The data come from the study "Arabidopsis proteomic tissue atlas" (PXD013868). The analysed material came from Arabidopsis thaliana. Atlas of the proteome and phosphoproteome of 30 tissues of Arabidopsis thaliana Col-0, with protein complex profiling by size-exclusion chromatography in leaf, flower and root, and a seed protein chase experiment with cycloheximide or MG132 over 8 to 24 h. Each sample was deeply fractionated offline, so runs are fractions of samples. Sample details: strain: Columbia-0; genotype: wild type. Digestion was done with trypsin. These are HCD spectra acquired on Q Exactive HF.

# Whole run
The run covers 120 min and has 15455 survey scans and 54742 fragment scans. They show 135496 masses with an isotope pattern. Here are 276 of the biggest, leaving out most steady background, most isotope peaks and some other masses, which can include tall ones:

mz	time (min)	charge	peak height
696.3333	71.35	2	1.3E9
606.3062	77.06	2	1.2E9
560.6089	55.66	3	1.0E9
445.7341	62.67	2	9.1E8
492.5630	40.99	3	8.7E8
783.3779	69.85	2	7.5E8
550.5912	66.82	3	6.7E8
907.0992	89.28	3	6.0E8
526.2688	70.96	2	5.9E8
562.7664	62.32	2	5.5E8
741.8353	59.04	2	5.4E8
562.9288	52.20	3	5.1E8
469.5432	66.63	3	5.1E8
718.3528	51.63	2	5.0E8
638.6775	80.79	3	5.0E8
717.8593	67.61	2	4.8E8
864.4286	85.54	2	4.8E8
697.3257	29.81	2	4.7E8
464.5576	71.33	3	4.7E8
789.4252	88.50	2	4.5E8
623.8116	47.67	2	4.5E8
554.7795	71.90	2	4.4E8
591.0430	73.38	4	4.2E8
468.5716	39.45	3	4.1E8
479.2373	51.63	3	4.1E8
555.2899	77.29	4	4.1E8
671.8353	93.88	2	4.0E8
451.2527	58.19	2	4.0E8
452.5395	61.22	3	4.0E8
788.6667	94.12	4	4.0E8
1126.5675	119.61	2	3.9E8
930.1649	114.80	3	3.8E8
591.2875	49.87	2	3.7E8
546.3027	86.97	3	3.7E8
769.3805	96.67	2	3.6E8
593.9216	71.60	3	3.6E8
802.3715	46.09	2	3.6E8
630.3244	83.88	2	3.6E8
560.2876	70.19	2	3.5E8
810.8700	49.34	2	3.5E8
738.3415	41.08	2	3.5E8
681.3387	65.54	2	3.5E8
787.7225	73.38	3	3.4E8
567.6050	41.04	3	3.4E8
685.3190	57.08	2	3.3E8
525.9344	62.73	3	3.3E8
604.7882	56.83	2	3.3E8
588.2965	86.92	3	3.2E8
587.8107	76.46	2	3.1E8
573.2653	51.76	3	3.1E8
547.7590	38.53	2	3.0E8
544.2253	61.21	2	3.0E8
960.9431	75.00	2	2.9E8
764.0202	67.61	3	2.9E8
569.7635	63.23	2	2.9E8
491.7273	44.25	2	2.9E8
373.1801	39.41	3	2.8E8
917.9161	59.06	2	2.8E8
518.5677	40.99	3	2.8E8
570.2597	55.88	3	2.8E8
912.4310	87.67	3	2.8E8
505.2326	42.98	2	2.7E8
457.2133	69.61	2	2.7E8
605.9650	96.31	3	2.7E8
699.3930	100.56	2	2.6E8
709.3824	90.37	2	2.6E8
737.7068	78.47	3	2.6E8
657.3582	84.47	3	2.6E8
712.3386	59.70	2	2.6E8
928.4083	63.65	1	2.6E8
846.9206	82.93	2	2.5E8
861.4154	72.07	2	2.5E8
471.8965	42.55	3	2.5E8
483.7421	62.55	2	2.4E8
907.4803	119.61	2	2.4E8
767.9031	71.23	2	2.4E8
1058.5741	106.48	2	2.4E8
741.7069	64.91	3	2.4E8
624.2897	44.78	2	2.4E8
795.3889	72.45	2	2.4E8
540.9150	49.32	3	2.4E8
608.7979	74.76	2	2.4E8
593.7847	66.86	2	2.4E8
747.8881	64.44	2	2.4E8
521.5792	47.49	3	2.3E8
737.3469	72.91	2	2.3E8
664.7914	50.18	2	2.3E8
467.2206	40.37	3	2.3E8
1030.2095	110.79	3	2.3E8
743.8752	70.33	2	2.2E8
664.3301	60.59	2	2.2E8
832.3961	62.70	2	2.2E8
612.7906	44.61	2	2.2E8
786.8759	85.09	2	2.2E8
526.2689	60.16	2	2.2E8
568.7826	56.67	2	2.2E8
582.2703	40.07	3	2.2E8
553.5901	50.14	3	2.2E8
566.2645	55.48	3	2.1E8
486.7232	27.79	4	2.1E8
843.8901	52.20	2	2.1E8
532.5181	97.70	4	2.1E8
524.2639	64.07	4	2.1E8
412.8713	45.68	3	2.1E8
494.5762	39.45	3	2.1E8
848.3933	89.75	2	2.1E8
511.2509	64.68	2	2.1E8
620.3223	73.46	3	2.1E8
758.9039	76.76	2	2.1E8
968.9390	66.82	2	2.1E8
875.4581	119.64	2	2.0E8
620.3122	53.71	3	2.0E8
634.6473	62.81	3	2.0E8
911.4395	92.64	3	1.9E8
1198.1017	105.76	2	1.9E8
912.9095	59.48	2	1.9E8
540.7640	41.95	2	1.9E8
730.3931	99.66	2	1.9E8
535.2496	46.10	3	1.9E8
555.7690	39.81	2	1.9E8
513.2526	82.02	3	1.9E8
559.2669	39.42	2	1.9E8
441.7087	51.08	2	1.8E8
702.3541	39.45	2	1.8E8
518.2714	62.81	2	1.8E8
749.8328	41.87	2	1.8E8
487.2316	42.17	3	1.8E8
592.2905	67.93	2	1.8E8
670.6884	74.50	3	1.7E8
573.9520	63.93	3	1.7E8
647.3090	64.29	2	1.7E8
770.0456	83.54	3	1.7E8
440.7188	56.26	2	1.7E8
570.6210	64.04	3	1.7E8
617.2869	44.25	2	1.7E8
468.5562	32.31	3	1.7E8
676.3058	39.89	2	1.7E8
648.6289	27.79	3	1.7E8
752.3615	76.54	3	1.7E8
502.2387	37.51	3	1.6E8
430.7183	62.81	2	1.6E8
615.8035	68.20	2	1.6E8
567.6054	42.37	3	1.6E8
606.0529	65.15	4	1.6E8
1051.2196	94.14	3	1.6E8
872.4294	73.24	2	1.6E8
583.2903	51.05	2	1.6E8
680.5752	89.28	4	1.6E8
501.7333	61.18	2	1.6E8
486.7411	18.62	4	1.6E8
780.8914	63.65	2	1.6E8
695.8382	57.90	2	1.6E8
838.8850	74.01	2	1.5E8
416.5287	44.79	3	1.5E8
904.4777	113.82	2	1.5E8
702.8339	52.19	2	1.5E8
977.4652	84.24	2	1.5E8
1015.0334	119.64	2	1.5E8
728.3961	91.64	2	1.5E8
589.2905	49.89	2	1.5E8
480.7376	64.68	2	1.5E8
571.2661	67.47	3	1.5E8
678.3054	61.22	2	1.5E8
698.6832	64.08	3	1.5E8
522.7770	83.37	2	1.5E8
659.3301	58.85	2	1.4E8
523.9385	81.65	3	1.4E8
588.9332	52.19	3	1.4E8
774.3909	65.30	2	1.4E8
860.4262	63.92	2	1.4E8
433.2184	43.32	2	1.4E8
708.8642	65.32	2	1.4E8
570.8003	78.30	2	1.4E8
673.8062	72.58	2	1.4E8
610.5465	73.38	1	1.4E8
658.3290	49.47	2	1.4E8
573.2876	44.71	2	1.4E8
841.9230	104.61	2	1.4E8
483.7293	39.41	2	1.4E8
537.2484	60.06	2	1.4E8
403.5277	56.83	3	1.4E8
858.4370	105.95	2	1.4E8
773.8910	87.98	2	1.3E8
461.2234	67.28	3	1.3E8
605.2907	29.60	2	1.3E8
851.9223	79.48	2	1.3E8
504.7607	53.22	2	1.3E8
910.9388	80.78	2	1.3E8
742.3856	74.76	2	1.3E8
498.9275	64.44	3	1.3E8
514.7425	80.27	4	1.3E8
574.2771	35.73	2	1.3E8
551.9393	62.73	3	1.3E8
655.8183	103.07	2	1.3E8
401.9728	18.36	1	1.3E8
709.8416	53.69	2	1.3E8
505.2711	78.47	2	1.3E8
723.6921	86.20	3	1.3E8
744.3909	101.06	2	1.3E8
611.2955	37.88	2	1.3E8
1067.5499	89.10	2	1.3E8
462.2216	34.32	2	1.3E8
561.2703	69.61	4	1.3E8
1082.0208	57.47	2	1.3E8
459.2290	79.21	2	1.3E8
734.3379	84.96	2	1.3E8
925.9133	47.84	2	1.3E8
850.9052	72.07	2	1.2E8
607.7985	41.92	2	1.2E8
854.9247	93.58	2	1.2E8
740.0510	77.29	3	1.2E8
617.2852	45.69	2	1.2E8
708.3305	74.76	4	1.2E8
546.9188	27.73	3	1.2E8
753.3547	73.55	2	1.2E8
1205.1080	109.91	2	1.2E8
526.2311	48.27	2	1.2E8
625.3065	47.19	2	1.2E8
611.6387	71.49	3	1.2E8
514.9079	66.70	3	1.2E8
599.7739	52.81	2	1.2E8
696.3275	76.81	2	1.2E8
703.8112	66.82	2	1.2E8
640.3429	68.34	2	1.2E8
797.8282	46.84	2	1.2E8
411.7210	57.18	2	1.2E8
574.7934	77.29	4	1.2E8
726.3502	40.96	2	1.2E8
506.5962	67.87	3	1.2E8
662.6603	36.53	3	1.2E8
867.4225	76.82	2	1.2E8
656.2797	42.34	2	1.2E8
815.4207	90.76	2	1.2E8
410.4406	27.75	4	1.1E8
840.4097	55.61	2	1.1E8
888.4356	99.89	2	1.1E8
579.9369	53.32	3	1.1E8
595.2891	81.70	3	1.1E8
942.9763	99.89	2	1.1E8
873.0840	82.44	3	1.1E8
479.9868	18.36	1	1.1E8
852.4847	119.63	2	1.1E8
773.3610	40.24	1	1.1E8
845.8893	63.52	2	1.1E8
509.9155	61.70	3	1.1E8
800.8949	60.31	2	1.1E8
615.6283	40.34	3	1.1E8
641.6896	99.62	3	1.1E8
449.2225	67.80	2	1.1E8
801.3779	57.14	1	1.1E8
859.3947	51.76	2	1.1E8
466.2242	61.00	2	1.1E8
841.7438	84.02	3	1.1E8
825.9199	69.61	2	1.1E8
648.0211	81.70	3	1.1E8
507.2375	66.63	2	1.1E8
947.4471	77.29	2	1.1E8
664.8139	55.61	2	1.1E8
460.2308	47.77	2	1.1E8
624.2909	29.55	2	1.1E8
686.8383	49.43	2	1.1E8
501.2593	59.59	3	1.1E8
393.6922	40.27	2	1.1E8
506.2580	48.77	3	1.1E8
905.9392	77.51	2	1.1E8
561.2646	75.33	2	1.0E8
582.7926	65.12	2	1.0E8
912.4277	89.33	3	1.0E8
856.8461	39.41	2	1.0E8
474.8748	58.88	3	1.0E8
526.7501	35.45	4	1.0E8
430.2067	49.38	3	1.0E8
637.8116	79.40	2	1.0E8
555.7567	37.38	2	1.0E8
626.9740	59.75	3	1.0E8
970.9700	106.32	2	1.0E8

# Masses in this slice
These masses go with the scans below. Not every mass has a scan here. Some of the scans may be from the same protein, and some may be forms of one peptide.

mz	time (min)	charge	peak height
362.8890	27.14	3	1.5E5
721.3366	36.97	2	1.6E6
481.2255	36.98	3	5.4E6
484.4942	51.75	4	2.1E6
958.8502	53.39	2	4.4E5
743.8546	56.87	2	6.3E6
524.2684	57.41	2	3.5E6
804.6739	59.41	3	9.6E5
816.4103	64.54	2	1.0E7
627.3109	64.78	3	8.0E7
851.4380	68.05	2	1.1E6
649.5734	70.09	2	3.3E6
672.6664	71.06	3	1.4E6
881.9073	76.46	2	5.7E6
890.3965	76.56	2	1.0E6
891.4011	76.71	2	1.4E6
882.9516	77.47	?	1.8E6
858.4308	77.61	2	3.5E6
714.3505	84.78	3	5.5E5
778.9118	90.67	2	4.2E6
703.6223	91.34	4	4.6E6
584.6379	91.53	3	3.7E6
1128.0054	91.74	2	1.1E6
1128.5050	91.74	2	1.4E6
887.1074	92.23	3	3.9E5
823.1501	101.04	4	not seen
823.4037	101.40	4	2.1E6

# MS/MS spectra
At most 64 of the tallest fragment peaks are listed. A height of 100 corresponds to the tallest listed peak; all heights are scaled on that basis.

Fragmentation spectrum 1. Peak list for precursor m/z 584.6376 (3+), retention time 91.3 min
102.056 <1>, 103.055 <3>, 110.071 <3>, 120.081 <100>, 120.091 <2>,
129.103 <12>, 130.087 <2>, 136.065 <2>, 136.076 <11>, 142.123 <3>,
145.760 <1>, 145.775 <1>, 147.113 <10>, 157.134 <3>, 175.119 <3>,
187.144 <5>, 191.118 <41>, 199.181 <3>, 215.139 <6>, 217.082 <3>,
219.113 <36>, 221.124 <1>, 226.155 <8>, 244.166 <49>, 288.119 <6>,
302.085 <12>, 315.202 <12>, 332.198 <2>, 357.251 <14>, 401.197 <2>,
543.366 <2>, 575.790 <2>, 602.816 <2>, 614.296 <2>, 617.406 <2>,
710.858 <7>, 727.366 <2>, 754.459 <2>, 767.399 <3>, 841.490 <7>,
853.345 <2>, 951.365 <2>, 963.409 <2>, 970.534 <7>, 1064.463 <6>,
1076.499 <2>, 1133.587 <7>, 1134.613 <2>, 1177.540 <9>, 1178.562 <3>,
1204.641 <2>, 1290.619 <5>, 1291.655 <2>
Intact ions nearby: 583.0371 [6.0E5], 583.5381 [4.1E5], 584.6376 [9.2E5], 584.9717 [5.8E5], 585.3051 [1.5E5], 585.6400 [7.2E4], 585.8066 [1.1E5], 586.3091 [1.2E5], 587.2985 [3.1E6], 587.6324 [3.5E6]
Ions assigned: 102.056 -> imm. E, 110.071 -> imm. H, 120.081 -> imm. F, 129.103 -> y1-H2O, 130.087 -> y1-NH3, 136.076 -> imm. Y, 147.113 -> y1, 187.144 -> LT-CO internal, 191.118 -> a2, 215.139 -> LT internal, 217.082 -> TD internal, 219.113 -> b2, 226.155 -> y2-H2O, 244.166 -> y2, 288.119 -> TDA internal, 332.198 -> b3, 357.251 -> y3, 602.816 -> y10(2+), 617.406 -> y5, 710.858 -> y12(2+), 754.459 -> y6, 767.399 -> y13(2+), 841.490 -> y7, 970.534 -> y8, 1133.587 -> y9, 1204.641 -> y10
Ranked matches:
1. FALTDAYESHFILPK 99%

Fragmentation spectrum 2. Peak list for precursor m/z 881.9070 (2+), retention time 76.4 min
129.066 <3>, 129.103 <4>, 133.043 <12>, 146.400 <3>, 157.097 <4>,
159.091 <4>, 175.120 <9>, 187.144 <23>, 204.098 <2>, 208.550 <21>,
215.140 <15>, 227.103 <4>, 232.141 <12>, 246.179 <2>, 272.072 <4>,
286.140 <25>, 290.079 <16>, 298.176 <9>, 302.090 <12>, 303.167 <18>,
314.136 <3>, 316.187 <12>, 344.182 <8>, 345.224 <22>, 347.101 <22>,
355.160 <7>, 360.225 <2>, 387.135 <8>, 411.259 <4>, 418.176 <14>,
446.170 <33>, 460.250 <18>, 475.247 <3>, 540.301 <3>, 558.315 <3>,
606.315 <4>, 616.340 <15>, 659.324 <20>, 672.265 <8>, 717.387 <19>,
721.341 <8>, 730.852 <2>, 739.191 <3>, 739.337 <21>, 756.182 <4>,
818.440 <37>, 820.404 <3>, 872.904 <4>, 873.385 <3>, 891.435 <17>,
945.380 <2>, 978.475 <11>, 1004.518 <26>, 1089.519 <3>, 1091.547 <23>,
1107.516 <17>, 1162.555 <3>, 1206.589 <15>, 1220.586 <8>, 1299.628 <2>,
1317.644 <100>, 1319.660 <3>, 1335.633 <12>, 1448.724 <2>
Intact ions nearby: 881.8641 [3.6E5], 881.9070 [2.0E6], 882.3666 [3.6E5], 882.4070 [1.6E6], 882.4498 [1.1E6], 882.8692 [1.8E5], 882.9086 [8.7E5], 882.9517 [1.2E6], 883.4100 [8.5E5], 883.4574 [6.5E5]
Ions assigned: 129.103 -> a2, 133.043 -> imm. C(cam), 157.097 -> b2, 159.091 -> imm. W, 175.120 -> y1, 227.103 -> PE internal, 232.141 -> y2, 272.072 -> EC[Carbamidomethyl]-H2O internal, 286.140 -> b3, 290.079 -> EC[Carbamidomethyl] internal, 314.136 -> PES internal, 345.224 -> y3, 347.101 -> GEC[Carbamidomethyl] internal, 387.135 -> EC[Carbamidomethyl]P internal, 418.176 -> a4, 446.170 -> b4, 460.250 -> y4, 616.340 -> y6, 659.324 -> y12(2+), 672.265 -> b6, 717.387 -> y7, 739.337 -> y13(2+), 818.440 -> y8, 872.904 -> prec-H2O(2+), 873.385 -> prec-NH3(2+), 945.380 -> b8, 1004.518 -> y9, 1091.547 -> y10, 1220.586 -> y11, 1299.628 -> y12-H2O, 1317.644 -> y12
Ranked matches:
1. VGEC[Carbamidomethyl]PESWTTGVDLGR 99%

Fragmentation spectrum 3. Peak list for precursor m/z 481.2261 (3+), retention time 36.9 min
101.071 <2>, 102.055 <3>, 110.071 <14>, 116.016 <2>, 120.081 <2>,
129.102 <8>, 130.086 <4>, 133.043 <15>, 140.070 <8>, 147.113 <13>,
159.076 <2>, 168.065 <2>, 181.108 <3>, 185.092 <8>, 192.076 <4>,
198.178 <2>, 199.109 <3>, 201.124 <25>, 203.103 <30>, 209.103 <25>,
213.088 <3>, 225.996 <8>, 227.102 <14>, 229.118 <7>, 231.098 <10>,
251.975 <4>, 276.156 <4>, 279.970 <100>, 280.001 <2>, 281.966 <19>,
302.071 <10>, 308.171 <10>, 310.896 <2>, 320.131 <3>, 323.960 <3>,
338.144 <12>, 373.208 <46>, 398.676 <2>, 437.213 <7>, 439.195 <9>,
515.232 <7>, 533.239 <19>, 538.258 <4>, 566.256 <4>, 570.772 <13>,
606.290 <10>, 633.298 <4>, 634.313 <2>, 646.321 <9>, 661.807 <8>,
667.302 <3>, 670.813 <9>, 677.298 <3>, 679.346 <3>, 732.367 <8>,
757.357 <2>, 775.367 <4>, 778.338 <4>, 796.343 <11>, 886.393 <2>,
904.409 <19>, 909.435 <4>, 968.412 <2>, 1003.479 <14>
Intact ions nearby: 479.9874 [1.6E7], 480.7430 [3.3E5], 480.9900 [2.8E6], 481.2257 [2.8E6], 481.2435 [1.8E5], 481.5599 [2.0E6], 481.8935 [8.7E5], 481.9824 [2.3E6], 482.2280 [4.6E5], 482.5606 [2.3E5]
Ions assigned: 102.055 -> imm. E, 110.071 -> imm. H, 129.102 -> y1-H2O, 130.086 -> y1-NH3, 133.043 -> imm. C(cam), 147.113 -> y1, 181.108 -> AH-CO internal, 199.109 -> PE-CO internal, 201.124 -> VE-CO internal, 203.103 -> a2, 209.103 -> AH internal, 213.088 -> b2-H2O, 227.102 -> PE internal, 229.118 -> VE internal, 231.098 -> b2, 276.156 -> y2, 308.171 -> AHV internal, 338.144 -> EAH internal, 373.208 -> y3, 398.676 -> b7(2+), 437.213 -> EAHV internal, 439.195 -> b4, 515.232 -> y4-H2O, 533.239 -> y4, 538.258 -> b5, 570.772 -> y9(2+), 606.290 -> y10(2+), 646.321 -> y5, 661.807 -> y11-H2O(2+), 667.302 -> b6, 670.813 -> y11(2+), 757.357 -> y6-H2O, 775.367 -> y6, 778.338 -> b7-H2O, 796.343 -> b7, 886.393 -> y7-H2O, 904.409 -> y7, 909.435 -> b8, 1003.479 -> y8
Ranked matches:
1. TEAHVEELC[Carbamidomethyl]PEK 99%

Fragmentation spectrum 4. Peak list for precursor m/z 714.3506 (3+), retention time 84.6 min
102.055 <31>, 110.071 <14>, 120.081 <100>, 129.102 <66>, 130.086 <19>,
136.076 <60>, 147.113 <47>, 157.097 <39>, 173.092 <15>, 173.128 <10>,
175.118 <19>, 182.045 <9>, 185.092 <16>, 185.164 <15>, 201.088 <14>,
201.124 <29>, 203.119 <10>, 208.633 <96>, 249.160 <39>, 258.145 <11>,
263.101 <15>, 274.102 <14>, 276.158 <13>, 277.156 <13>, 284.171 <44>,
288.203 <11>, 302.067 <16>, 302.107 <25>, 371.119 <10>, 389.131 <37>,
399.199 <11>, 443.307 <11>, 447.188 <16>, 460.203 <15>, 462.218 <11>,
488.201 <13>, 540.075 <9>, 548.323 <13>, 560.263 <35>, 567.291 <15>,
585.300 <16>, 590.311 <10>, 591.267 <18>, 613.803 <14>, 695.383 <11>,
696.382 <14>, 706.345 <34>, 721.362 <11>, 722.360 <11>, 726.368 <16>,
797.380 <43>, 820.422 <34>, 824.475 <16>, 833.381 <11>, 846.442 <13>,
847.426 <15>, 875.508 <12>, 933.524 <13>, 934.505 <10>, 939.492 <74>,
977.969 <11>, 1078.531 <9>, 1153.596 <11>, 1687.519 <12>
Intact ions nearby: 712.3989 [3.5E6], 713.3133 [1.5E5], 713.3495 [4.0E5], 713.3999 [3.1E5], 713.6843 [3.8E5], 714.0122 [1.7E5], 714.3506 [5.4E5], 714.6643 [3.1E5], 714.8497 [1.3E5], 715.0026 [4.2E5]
Ions assigned: 102.055 -> imm. E, 120.081 -> imm. F, 129.102 -> y1-H2O, 130.086 -> y1-NH3, 147.113 -> y1, 157.097 -> a2, 185.092 -> b2, 258.145 -> y2-H2O, 276.158 -> y2, 389.131 -> EGDS internal, 447.188 -> b4, 462.218 -> y4, 560.263 -> b5, 590.311 -> y5, 721.362 -> y6, 722.360 -> y6 iso1, 820.422 -> y7, 846.442 -> y16(2+), 933.524 -> y8
Ranked matches:
1. SPFDLEGDSGSLIVMKGEEK at M+3 99%

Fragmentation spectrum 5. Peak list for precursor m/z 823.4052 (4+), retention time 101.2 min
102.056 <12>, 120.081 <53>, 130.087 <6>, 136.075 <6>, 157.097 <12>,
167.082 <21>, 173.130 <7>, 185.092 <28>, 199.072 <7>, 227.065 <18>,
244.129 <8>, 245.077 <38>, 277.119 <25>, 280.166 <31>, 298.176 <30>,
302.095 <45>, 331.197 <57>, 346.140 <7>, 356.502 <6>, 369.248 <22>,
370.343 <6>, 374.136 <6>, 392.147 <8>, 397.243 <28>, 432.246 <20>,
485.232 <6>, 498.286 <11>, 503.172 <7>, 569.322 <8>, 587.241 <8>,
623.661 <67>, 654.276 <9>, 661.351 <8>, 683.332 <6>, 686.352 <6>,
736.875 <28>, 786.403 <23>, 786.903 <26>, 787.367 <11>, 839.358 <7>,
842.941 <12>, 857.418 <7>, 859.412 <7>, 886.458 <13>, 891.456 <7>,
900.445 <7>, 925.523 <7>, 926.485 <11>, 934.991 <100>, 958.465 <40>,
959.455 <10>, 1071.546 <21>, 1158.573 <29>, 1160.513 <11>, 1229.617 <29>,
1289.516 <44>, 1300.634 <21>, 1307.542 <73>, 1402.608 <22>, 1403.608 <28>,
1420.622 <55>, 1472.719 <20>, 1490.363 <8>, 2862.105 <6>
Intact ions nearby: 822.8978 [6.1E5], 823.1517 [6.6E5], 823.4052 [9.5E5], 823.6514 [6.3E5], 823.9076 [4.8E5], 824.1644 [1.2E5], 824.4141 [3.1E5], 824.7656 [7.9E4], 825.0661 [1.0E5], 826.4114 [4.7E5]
Ions assigned: 102.056 -> a1, 120.081 -> imm. F, 130.087 -> y1-NH3, 157.097 -> y3-H2O(2+), 167.082 -> PS-H2O internal, 185.092 -> PS internal, 227.065 -> b2-H2O, 244.129 -> TAA internal, 245.077 -> b2, 277.119 -> FE internal, 280.166 -> LPS-H2O internal, 298.176 -> LPS internal, 331.197 -> y3, 374.136 -> b3-H2O, 392.147 -> b3, 397.243 -> PSLV internal, 432.246 -> y4, 503.172 -> b4-H2O, 623.661 -> y19(3+), 654.276 -> b11(2+), 661.351 -> y20(3+), 686.352 -> y14(2+), 736.875 -> y15(2+), 786.403 -> y16(2+), 786.903 -> y16(2+) iso1, 842.941 -> y17(2+), 857.418 -> y8, 859.412 -> b15(2+), 886.458 -> y18(2+), 926.485 -> y19-NH3(2+), 934.991 -> y19(2+), 958.465 -> y9, 959.455 -> b17(2+), 1071.546 -> y10, 1158.573 -> y11, 1229.617 -> y12, 1289.516 -> b11-H2O, 1300.634 -> y13, 1307.542 -> b11, 1402.608 -> b12-H2O, 1403.608 -> b12-NH3, 1420.622 -> b12, 1472.719 -> y15
Ranked matches:
1. EDFESIREDGELPSLVTAAASLTSSNHTPSK at M+2 99%

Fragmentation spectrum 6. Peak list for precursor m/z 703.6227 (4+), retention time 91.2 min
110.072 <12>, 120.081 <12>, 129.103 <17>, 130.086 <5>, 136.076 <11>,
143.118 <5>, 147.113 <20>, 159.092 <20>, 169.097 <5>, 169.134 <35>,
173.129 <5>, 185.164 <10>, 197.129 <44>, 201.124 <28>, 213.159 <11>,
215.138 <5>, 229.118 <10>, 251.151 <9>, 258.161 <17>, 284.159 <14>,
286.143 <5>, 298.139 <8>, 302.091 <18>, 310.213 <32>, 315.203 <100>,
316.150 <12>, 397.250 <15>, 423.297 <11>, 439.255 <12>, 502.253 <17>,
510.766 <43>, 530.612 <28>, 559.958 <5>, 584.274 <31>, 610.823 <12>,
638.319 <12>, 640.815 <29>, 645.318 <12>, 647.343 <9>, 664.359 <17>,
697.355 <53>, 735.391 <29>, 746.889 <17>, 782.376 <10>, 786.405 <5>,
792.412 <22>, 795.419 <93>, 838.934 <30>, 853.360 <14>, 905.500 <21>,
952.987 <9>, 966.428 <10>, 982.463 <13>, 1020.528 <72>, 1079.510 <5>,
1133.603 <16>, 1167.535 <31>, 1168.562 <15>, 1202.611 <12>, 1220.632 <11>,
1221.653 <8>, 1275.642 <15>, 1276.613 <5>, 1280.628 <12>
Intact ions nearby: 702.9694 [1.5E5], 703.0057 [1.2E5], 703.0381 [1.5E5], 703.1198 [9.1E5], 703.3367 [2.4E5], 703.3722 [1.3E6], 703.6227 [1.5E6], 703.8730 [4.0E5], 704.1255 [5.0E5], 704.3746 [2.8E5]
Ions assigned: 110.072 -> imm. H, 129.103 -> y1-H2O, 130.086 -> y1-NH3, 147.113 -> y1, 159.092 -> imm. W, 169.097 -> PA internal, 169.134 -> PV-CO internal, 185.164 -> VL-CO internal, 197.129 -> PV internal, 201.124 -> y2-NH3, 213.159 -> VL internal, 229.118 -> ID internal, 251.151 -> HL internal, 258.161 -> a2, 284.159 -> SPV internal, 298.139 -> DIS-H2O internal, 310.213 -> PVL internal, 315.203 -> y3, 316.150 -> DIS internal, 423.297 -> PVLL internal, 502.253 -> b9-NH3(2+), 510.766 -> b9(2+), 530.612 -> y15(3+), 584.274 -> y11(2+), 610.823 -> b11(2+), 640.815 -> y12(2+), 645.318 -> y6, 664.359 -> b5, 697.355 -> y13(2+), 735.391 -> b6, 746.889 -> y14(2+), 782.376 -> y7, 786.405 -> y15-H2O(2+), 792.412 -> b7, 795.419 -> y15(2+), 838.934 -> y16(2+), 905.500 -> b8, 952.987 -> y18(2+), 982.463 -> y9, 1020.528 -> b9, 1133.603 -> b10, 1167.535 -> y11, 1220.632 -> b11, 1280.628 -> y12
Ranked matches:
1. WVQHLAGIDISPVLLGQEAHNTDPAK at M+2 99%

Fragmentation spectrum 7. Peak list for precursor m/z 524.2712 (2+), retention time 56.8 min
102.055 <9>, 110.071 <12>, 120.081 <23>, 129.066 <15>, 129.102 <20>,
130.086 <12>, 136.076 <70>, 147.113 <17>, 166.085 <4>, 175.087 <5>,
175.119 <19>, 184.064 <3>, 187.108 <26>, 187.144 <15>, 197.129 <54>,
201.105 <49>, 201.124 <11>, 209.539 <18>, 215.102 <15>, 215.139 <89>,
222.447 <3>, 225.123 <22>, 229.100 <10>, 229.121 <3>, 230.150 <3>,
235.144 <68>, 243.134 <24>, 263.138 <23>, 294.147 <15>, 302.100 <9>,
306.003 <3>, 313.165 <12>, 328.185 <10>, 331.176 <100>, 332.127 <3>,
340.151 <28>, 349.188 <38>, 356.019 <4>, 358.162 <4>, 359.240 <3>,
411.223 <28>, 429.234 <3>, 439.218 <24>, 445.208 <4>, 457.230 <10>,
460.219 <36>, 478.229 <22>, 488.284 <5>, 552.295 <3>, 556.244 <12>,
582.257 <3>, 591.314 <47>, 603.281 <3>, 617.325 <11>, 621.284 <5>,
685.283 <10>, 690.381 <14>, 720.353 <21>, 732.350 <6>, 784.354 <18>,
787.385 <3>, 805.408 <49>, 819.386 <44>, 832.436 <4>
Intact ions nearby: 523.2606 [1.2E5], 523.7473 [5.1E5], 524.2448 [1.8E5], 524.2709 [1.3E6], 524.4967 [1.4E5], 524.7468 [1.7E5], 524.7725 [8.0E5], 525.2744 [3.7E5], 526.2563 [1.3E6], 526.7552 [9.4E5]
Ions assigned: none made
Ranked matches: unassigned

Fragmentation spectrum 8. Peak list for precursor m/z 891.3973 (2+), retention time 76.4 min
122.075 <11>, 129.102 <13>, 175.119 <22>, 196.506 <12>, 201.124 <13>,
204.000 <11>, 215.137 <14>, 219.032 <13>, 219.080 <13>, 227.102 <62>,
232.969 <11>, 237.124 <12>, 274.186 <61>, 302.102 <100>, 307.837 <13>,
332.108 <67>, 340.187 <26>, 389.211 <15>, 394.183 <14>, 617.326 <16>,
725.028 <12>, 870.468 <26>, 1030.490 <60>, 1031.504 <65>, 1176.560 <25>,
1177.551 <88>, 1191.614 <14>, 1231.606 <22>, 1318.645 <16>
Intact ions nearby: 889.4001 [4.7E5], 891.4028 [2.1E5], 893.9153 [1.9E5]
Ions assigned: 175.119 -> y1, 274.186 -> y2, 332.108 -> b3, 389.211 -> y3, 617.326 -> y5, 870.468 -> y8, 1030.490 -> y9
Ranked matches:
1. TDDMSSLC[Carbamidomethyl]GPVIDDVR at M+2 90%

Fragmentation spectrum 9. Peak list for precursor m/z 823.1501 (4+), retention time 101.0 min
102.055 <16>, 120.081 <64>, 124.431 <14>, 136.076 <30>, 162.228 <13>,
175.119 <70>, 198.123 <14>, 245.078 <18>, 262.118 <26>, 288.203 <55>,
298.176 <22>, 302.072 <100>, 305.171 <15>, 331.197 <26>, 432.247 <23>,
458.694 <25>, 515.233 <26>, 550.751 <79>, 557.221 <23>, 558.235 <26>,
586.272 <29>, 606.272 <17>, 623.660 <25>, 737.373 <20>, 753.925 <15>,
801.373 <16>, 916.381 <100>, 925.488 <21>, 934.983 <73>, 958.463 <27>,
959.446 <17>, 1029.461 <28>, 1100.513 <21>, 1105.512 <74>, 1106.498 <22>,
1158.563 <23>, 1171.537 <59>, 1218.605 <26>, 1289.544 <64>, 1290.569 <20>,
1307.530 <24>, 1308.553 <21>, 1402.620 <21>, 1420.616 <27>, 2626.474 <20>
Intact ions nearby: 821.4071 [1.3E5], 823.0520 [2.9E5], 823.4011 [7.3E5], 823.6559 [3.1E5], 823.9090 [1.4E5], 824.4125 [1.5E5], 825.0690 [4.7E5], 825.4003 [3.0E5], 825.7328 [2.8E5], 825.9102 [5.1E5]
Ions assigned: 102.055 -> a1, 120.081 -> imm. F, 245.078 -> b2, 298.176 -> LPS internal, 331.197 -> y3, 432.247 -> y4, 623.660 -> y19(3+), 934.983 -> y19(2+), 958.463 -> y9, 959.446 -> b17(2+), 1100.513 -> b21-H2O(2+), 1158.563 -> y11, 1289.544 -> b11-H2O, 1307.530 -> b11, 1402.620 -> b12-H2O, 1420.616 -> b12
Ranked matches:
1. EDFESIREDGELPSLVTAAASLTSSNHTPSK at M+1 90%

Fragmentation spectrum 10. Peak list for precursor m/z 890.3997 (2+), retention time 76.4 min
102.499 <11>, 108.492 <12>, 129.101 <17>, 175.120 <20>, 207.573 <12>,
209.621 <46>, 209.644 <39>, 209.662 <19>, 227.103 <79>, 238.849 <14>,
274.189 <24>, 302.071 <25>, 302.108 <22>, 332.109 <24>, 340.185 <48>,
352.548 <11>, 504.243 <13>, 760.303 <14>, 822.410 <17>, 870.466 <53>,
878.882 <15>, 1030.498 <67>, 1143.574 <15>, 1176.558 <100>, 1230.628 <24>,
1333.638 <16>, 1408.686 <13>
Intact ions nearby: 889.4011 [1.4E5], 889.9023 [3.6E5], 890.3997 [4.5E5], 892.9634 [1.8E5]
Ions assigned: 175.120 -> y1, 274.189 -> y2, 332.109 -> b3, 504.243 -> y4, 870.466 -> y8, 1030.498 -> y9, 1143.574 -> y10, 1230.628 -> y11
Ranked matches:
1. TDDMSSLC[Carbamidomethyl]GPVIDDVR 99%

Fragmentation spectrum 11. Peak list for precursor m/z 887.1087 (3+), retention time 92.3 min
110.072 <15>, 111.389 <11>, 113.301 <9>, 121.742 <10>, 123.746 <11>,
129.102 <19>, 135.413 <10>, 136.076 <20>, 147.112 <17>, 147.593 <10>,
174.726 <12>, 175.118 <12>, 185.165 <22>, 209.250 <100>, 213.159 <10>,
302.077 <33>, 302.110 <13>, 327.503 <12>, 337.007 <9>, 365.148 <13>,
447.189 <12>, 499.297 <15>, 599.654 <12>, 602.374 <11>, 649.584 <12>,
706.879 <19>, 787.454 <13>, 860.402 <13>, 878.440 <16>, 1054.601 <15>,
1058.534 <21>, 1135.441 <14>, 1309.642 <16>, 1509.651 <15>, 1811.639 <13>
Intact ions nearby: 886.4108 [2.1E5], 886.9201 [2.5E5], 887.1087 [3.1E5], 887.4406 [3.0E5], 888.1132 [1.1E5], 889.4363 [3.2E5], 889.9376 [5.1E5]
Ions assigned: 129.102 -> y1-H2O, 147.112 -> y1, 185.165 -> a2, 213.159 -> b2, 499.297 -> y9(2+), 602.374 -> b5, 706.879 -> y13(2+), 787.454 -> y7, 1054.601 -> y10
Ranked matches:
1. LVFKNPGMEDDPTC[Carbamidomethyl]GPIIDDIAIK at M+1 90%

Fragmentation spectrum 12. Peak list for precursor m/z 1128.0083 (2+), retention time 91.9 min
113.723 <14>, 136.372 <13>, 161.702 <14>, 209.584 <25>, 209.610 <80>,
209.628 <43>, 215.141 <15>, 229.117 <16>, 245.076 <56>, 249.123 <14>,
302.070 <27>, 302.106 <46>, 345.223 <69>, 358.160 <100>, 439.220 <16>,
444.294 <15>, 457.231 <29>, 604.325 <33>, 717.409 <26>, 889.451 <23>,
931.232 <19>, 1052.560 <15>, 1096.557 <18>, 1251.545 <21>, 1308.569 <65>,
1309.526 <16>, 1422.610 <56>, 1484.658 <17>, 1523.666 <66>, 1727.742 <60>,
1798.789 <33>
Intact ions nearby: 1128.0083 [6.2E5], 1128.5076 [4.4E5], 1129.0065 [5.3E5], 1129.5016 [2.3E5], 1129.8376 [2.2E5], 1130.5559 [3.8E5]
Ions assigned: 229.117 -> DL internal, 245.076 -> b2, 249.123 -> FT internal, 345.223 -> y3, 358.160 -> b3, 439.220 -> b4-H2O, 444.294 -> y4, 457.231 -> b4, 604.325 -> y5, 717.409 -> y6, 889.451 -> y8, 1251.545 -> b12, 1308.569 -> y12, 1422.610 -> y13, 1523.666 -> y14, 1727.742 -> y16, 1798.789 -> y17
Ranked matches:
1. EDLVAGFTNGSC[Carbamidomethyl]DGDLC[Carbamidomethyl]VGLR 99%

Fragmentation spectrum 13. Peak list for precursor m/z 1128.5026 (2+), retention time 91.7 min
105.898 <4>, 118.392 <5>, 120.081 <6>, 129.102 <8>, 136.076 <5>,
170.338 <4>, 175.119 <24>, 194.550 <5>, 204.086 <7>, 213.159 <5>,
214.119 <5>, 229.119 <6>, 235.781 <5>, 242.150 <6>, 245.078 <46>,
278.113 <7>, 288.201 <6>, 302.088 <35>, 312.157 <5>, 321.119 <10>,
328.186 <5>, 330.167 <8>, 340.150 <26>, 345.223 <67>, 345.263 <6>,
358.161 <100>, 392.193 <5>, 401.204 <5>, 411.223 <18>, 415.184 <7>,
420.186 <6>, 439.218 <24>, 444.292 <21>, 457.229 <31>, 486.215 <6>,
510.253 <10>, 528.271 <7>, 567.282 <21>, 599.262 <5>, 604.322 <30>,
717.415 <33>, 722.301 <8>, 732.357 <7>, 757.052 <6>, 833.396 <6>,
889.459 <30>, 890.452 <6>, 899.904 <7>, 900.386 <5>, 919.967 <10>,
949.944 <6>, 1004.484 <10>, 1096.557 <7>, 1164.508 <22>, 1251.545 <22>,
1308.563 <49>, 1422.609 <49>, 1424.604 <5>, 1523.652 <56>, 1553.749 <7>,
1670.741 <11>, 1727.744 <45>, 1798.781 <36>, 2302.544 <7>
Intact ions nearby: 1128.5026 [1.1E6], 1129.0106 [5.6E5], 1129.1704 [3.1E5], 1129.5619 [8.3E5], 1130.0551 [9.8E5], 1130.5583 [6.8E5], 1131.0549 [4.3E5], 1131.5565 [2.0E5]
Ions assigned: 120.081 -> imm. F, 175.119 -> y1, 213.159 -> LV internal, 229.119 -> DL internal, 245.078 -> b2, 288.201 -> y2, 328.186 -> DLV internal, 330.167 -> a3, 340.150 -> b3-H2O, 345.223 -> y3, 358.161 -> b3, 420.186 -> GFTN internal, 439.218 -> b4-H2O, 444.292 -> y4, 457.229 -> b4, 510.253 -> b5-H2O, 528.271 -> b5, 567.282 -> b6-H2O, 604.322 -> y5, 717.415 -> y6, 732.357 -> b7, 833.396 -> b8, 889.459 -> y8, 899.904 -> y17(2+), 1004.484 -> b10, 1164.508 -> y10, 1251.545 -> b12, 1308.563 -> y12, 1422.609 -> y13, 1523.652 -> y14, 1670.741 -> y15, 1727.744 -> y16, 1798.781 -> y17
Ranked matches:
1. EDLVAGFTNGSC[Carbamidomethyl]DGDLC[Carbamidomethyl]VGLR at M+1 99%

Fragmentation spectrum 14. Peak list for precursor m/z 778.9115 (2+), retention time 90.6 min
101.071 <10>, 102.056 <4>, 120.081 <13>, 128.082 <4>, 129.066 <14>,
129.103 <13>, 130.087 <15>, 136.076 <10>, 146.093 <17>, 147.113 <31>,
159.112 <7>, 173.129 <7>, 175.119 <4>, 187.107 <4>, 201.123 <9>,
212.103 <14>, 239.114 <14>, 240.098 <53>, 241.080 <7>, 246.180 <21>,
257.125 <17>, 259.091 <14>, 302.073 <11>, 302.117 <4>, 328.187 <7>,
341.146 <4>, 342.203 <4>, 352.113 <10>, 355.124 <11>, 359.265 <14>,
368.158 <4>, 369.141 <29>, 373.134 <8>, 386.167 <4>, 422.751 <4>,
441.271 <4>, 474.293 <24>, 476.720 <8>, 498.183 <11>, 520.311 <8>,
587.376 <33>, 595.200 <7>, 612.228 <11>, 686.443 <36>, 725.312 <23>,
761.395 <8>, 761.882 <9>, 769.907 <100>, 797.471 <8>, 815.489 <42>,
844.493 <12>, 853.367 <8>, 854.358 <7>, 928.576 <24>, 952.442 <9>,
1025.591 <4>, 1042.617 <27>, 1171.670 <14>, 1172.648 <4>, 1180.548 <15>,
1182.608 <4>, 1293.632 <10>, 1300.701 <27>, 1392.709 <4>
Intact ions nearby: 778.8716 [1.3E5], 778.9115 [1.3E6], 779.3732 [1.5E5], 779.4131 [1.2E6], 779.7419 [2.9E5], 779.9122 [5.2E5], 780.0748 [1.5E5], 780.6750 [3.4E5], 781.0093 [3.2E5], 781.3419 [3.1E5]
Ions assigned: 101.071 -> a1, 102.056 -> imm. E, 129.103 -> y1-H2O, 130.087 -> y1-NH3, 147.113 -> y1, 239.114 -> b2-H2O, 240.098 -> b2-NH3, 241.080 -> EE-H2O internal, 246.180 -> y2, 257.125 -> b2, 259.091 -> EE internal, 328.187 -> VLD internal, 342.203 -> LEV internal, 355.124 -> EEN-H2O internal, 359.265 -> y3, 368.158 -> b3-H2O, 369.141 -> b3-NH3, 373.134 -> EEN internal, 386.167 -> b3, 441.271 -> VLDL internal, 474.293 -> y4, 498.183 -> b4-NH3, 587.376 -> y5, 612.228 -> b5-NH3, 686.443 -> y6, 725.312 -> b6-NH3, 769.907 -> prec-H2O(2+), 797.471 -> y7-H2O, 815.489 -> y7, 853.367 -> b7-H2O, 854.358 -> b7-NH3, 928.576 -> y8, 952.442 -> b8-H2O, 1025.591 -> y9-NH3, 1042.617 -> y9, 1180.548 -> b10-H2O, 1293.632 -> b11-H2O, 1300.701 -> y11, 1392.709 -> b12-H2O
Ranked matches:
1. QQEENLEVLDLVK 99%

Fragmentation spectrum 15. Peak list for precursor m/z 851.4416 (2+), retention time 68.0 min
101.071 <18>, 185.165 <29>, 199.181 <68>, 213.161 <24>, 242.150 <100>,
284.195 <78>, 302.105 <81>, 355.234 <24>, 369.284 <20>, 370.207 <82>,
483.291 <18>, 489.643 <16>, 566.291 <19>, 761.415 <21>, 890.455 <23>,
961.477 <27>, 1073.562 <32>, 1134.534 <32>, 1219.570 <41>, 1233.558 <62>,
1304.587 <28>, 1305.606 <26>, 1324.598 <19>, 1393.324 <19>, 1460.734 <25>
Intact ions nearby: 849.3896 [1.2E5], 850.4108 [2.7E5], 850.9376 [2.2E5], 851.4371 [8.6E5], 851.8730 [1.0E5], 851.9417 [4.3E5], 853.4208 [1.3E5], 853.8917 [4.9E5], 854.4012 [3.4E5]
Ions assigned: 101.071 -> imm. Q, 242.150 -> b2, 370.207 -> b3, 483.291 -> b4, 761.415 -> y7, 890.455 -> y8, 961.477 -> y9, 1219.570 -> y11, 1460.734 -> y13
Ranked matches:
1. LQQIEEAETATLEAR 90%

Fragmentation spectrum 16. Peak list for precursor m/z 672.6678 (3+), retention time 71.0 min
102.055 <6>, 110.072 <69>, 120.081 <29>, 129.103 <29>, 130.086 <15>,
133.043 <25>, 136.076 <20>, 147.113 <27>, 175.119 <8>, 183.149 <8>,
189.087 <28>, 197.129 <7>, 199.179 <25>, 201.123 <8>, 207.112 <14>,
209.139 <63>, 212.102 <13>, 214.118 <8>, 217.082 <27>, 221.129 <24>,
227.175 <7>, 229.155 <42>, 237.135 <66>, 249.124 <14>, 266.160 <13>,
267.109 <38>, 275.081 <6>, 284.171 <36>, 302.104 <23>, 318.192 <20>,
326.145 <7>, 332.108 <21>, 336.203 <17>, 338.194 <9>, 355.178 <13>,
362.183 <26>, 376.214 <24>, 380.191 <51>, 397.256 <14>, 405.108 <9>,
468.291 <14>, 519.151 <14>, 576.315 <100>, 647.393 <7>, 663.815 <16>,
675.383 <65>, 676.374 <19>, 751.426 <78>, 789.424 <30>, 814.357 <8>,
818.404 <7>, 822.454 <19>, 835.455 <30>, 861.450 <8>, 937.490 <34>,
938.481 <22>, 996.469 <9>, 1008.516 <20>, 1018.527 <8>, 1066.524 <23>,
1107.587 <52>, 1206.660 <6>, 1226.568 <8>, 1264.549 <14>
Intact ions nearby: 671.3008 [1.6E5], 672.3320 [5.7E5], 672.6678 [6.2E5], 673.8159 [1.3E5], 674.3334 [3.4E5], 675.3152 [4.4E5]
Ions assigned: 102.055 -> imm. E, 110.072 -> imm. H, 129.103 -> y1-H2O, 130.086 -> y1-NH3, 133.043 -> imm. C(cam), 147.113 -> y1, 197.129 -> PV internal, 214.118 -> VN internal, 266.160 -> y2-H2O, 267.109 -> b2, 275.081 -> NC[Carbamidomethyl] internal, 284.171 -> y2, 338.194 -> b6(2+), 355.178 -> APW internal, 362.183 -> b3-H2O, 376.214 -> y6(2+), 380.191 -> b3, 397.256 -> y3, 405.108 -> C[Carbamidomethyl]ED internal, 468.291 -> y4, 519.151 -> NC[Carbamidomethyl]ED internal, 576.315 -> b5, 675.383 -> b6, 751.426 -> y6, 789.424 -> b7, 818.404 -> y14(2+), 822.454 -> y7, 937.490 -> y8, 1066.524 -> y9, 1226.568 -> y10, 1264.549 -> b11
Ranked matches:
1. HELPVVNC[Carbamidomethyl]EDAPWALHK at M+1 99%

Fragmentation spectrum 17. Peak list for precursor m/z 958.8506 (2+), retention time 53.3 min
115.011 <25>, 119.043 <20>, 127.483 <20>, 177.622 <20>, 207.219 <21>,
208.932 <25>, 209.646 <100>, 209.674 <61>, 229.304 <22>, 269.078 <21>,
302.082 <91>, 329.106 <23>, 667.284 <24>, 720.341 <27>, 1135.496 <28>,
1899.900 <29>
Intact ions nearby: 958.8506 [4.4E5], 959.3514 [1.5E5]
Ions assigned: 329.106 -> b4-H2O, 720.341 -> y6, 1135.496 -> y10
Ranked matches:
1. SDGSC[Carbamidomethyl]DC[Carbamidomethyl]GGWDTGC[Carbamidomethyl]NLR 60%

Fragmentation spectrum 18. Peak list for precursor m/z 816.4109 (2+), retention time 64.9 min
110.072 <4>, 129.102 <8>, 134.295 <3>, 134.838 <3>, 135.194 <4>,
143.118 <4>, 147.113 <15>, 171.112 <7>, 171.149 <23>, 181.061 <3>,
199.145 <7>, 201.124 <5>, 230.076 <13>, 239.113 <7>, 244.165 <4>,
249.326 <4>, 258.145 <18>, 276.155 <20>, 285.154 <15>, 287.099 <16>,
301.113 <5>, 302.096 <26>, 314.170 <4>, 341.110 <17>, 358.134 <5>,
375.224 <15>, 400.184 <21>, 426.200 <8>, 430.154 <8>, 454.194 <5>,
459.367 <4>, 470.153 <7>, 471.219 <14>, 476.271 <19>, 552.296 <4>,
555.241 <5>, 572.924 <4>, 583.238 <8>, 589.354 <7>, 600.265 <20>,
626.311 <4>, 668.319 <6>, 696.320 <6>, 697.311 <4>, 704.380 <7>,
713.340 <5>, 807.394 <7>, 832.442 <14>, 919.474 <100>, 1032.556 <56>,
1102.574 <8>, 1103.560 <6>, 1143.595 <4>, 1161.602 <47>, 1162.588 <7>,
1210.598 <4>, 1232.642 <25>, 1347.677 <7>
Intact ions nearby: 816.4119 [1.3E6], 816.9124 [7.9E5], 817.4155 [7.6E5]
Ions assigned: 129.102 -> y1-H2O, 143.118 -> a2, 147.113 -> y1, 171.112 -> b2, 201.124 -> IS internal, 230.076 -> ND internal, 258.145 -> y2-H2O, 276.155 -> y2, 285.154 -> b3, 287.099 -> GND internal, 301.113 -> NDA internal, 314.170 -> AEI internal, 358.134 -> GNDA internal, 375.224 -> y3, 400.184 -> b4, 430.154 -> NDAE internal, 454.194 -> b5-NH3, 471.219 -> b5, 476.271 -> y4, 583.238 -> b6-NH3, 589.354 -> y5, 600.265 -> b6, 696.320 -> b7-NH3, 704.380 -> y6, 713.340 -> b7, 807.394 -> prec-H2O(2+), 832.442 -> y7, 919.474 -> y8, 1032.556 -> y9, 1143.595 -> y10-H2O, 1161.602 -> y10, 1232.642 -> y11, 1347.677 -> y12
Ranked matches:
1. LGNDAEISQDLTVEK 99%

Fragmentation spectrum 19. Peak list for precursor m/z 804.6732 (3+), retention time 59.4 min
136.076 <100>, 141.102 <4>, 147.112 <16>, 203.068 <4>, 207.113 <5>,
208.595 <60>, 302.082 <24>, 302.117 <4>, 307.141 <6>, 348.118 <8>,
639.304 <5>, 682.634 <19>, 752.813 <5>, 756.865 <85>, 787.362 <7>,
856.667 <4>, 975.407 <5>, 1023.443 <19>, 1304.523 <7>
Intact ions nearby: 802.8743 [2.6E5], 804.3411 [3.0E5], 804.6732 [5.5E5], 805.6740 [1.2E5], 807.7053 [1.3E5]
Ions assigned: 136.076 -> imm. Y, 147.112 -> y1, 203.068 -> b2, 307.141 -> y2, 348.118 -> b3-H2O, 682.634 -> y17(3+), 1023.443 -> y17(2+), 1304.523 -> y10
Ranked matches:
1. DSYPATNNMIHTNDSQEWC[Carbamidomethyl]K at M+1 90%

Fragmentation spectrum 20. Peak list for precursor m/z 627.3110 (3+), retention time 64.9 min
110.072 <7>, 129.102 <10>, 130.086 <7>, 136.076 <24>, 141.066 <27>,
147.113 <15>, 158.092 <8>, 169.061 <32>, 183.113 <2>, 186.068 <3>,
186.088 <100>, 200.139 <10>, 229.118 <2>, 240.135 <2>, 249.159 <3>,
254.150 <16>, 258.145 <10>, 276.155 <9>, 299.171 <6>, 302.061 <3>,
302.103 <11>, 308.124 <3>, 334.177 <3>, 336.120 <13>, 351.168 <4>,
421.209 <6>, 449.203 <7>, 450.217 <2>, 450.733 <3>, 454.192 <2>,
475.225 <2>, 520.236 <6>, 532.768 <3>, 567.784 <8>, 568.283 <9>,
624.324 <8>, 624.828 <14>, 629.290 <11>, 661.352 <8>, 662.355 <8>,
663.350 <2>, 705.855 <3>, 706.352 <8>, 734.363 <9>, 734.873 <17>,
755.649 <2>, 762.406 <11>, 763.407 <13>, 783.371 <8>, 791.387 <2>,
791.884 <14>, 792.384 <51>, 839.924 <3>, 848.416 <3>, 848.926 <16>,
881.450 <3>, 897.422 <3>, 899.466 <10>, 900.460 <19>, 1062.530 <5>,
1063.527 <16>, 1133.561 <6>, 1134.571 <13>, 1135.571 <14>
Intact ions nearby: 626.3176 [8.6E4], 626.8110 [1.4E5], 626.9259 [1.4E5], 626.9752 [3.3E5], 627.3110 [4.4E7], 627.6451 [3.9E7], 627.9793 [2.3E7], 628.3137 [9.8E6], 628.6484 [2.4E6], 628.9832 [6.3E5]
Ions assigned: none made
Ranked matches: no confident match

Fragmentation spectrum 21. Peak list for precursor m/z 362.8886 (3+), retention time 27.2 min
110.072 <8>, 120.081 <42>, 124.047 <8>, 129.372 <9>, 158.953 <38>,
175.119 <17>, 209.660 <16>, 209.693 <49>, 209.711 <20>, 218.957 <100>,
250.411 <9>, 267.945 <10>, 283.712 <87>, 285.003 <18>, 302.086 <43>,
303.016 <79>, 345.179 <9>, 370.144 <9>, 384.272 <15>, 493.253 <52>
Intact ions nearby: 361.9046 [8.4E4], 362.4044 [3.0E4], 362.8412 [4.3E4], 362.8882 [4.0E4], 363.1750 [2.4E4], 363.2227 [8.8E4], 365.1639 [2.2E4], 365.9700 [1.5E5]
Ions assigned: 120.081 -> b2-NH3(2+), 175.119 -> y1, 384.272 -> b3, 493.253 -> y4
Ranked matches:
1. VRKPIGFNR 90%

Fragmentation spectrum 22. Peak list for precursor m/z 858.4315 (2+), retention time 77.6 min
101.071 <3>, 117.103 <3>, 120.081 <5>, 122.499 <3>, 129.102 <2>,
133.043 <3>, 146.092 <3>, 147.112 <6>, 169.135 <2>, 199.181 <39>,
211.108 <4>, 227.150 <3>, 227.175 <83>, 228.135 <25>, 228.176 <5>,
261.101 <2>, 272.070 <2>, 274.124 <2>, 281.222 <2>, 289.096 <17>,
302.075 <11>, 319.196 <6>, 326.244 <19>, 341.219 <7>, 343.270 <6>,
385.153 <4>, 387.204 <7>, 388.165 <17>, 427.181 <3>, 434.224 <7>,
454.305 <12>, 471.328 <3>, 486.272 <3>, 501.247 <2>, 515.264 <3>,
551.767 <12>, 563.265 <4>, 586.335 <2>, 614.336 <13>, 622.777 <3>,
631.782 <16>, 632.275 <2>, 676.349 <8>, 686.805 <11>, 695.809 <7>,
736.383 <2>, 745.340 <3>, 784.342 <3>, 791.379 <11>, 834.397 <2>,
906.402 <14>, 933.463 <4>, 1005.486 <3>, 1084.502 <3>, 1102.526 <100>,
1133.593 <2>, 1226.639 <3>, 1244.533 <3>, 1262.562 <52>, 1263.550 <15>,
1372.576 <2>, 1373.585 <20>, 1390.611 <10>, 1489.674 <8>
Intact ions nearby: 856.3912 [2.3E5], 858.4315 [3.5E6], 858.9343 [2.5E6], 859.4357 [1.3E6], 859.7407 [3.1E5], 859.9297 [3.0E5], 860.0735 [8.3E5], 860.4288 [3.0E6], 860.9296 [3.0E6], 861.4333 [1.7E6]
Ions assigned: 101.071 -> imm. Q, 129.102 -> y1-H2O, 133.043 -> imm. C(cam), 147.112 -> y1, 199.181 -> a2, 227.175 -> b2, 228.135 -> VQ internal, 261.101 -> QC[Carbamidomethyl]-CO internal, 289.096 -> QC[Carbamidomethyl] internal, 319.196 -> y3, 326.244 -> b3, 341.219 -> LVQ internal, 388.165 -> VQC[Carbamidomethyl] internal, 427.181 -> PVDD internal, 434.224 -> y4, 454.305 -> b4, 501.247 -> LVQC[Carbamidomethyl] internal, 551.767 -> y10(2+), 563.265 -> y5, 586.335 -> a5, 614.336 -> b5, 622.777 -> y11-H2O(2+), 631.782 -> y11(2+), 676.349 -> y6, 686.805 -> y12-H2O(2+), 695.809 -> y12(2+), 745.340 -> y13(2+), 791.379 -> y7, 906.402 -> y8, 1005.486 -> y9, 1084.502 -> y10-H2O, 1102.526 -> y10, 1244.533 -> y11-H2O, 1262.562 -> y11, 1373.585 -> y12-NH3, 1390.611 -> y12, 1489.674 -> y13
Ranked matches:
1. LLVQC[Carbamidomethyl]PVDDLEDTAK 99%

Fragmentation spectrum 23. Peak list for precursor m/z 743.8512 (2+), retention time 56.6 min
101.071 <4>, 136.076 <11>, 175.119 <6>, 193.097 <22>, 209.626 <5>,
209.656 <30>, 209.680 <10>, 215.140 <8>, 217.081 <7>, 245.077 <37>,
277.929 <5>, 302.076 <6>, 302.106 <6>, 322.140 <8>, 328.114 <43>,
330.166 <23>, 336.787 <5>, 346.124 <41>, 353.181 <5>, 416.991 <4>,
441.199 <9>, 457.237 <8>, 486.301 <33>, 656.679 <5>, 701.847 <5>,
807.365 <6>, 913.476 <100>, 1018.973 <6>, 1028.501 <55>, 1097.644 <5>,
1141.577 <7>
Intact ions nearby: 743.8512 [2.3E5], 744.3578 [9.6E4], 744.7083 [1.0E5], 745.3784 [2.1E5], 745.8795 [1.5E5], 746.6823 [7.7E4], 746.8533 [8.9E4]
Ions assigned: 175.119 -> y1, 215.140 -> TL internal, 217.081 -> a2, 245.077 -> b2, 328.114 -> b3-H2O, 330.166 -> TLD internal, 346.124 -> b3, 441.199 -> b4-H2O, 457.237 -> y8(2+), 486.301 -> y4, 913.476 -> y8, 1028.501 -> y9, 1141.577 -> y10
Ranked matches:
1. DETLDPTNDPITR 99%

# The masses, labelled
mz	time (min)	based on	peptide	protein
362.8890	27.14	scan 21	VRKPIGFNR	Calcium-dependent lipid-binding family protein (A0A1P8AMQ1)
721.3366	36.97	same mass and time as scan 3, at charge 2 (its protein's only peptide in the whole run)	TEAHVEELC[Carbamidomethyl]PEK	THO5B (rests on one peptide)
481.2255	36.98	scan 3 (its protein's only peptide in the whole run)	TEAHVEELC[Carbamidomethyl]PEK	THO5B (rests on one peptide)
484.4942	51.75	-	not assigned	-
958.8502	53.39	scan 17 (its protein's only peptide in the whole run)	SDGSC[Carbamidomethyl]DC[Carbamidomethyl]GGWDTGC[Carbamidomethyl]NLR (uncertain)	At2g29510 (Q9ZW32), if the peptide is right (rests on one peptide)
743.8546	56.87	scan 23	DETLDPTNDPITR	Calcium-dependent lipid-binding family protein (A0A1P8AMQ1)
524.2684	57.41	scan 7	not assigned	-
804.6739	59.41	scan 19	DSYPATNNMIHTNDSQEWC[Carbamidomethyl]K at M+1	hypothetical protein (A0A7G2EK67)
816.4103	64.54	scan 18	LGNDAEISQDLTVEK	hypothetical protein (A0A7G2DWJ3)
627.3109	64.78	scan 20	not assigned	-
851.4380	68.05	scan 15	LQQIEEAETATLEAR	Calcium-dependent lipid-binding family protein (A0A1P8AMQ1)
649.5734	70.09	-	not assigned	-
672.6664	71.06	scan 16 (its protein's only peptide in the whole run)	HELPVVNC[Carbamidomethyl]EDAPWALHK at M+1	THO5B (rests on one peptide)
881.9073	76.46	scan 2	VGEC[Carbamidomethyl]PESWTTGVDLGR	hypothetical protein (A0A7G2EK67)
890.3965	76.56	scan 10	TDDMSSLC[Carbamidomethyl]GPVIDDVR	hypothetical protein (A0A7G2DWJ3)
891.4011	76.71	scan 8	TDDMSSLC[Carbamidomethyl]GPVIDDVR at M+2	hypothetical protein (A0A7G2DWJ3)
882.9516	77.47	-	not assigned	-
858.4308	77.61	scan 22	LLVQC[Carbamidomethyl]PVDDLEDTAK	BTAF1
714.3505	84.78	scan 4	SPFDLEGDSGSLIVMKGEEK at M+3	hypothetical protein (A0A7G2EK67)
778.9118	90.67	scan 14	QQEENLEVLDLVK	BTAF1
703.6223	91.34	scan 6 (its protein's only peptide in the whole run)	WVQHLAGIDISPVLLGQEAHNTDPAK at M+2	THO5B (rests on one peptide)
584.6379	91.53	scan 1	FALTDAYESHFILPK	Calcium-dependent lipid-binding family protein (A0A1P8AMQ1)
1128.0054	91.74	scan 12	EDLVAGFTNGSC[Carbamidomethyl]DGDLC[Carbamidomethyl]VGLR	hypothetical protein (A0A7G2EK67)
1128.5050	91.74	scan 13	EDLVAGFTNGSC[Carbamidomethyl]DGDLC[Carbamidomethyl]VGLR at M+1	hypothetical protein (A0A7G2EK67)
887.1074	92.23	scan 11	LVFKNPGMEDDPTC[Carbamidomethyl]GPIIDDIAIK at M+1	hypothetical protein (A0A7G2DWJ3)
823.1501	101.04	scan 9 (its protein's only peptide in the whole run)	EDFESIREDGELPSLVTAAASLTSSNHTPSK at M+1	THO5B (rests on one peptide)
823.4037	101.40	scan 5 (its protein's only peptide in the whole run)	EDFESIREDGELPSLVTAAASLTSSNHTPSK at M+2	THO5B (rests on one peptide)

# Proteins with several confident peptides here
- Scans 1, 15, 21 and 23: 4 peptides of Calcium-dependent lipid-binding family protein (At1g48090, A0A1P8AMQ1). These scans cover residues 130-144, 1776-1788, 2117-2125 and 4002-4016 of its 4173 residues.
- Scans 2, 4, 12, 13 and 19: 4 peptides of hypothetical protein (AT9943_LOCUS10863, A0A7G2EK67). These scans cover residues 355-374, 395-410, 516-536 and 658-677 of its 1033 residues.
- Scans 3, 5, 6, 9 and 16: 4 peptides of THO complex subunit 5B (THO5B, F4K4J0). These scans cover residues 429-454, 498-514, 560-590 and 643-654 of its 819 residues.
- Scans 8, 10, 11 and 18: 3 peptides of hypothetical protein (AT9943_LOCUS2508, A0A7G2DWJ3). These scans cover residues 160-174, 241-264 and 426-441 of its 467 residues.
- Scans 14 and 22: 2 peptides of TATA-binding protein-associated factor BTAF1 (BTAF1, B5BT18). These scans cover residues 472-484 and 785-799 of its 2045 residues.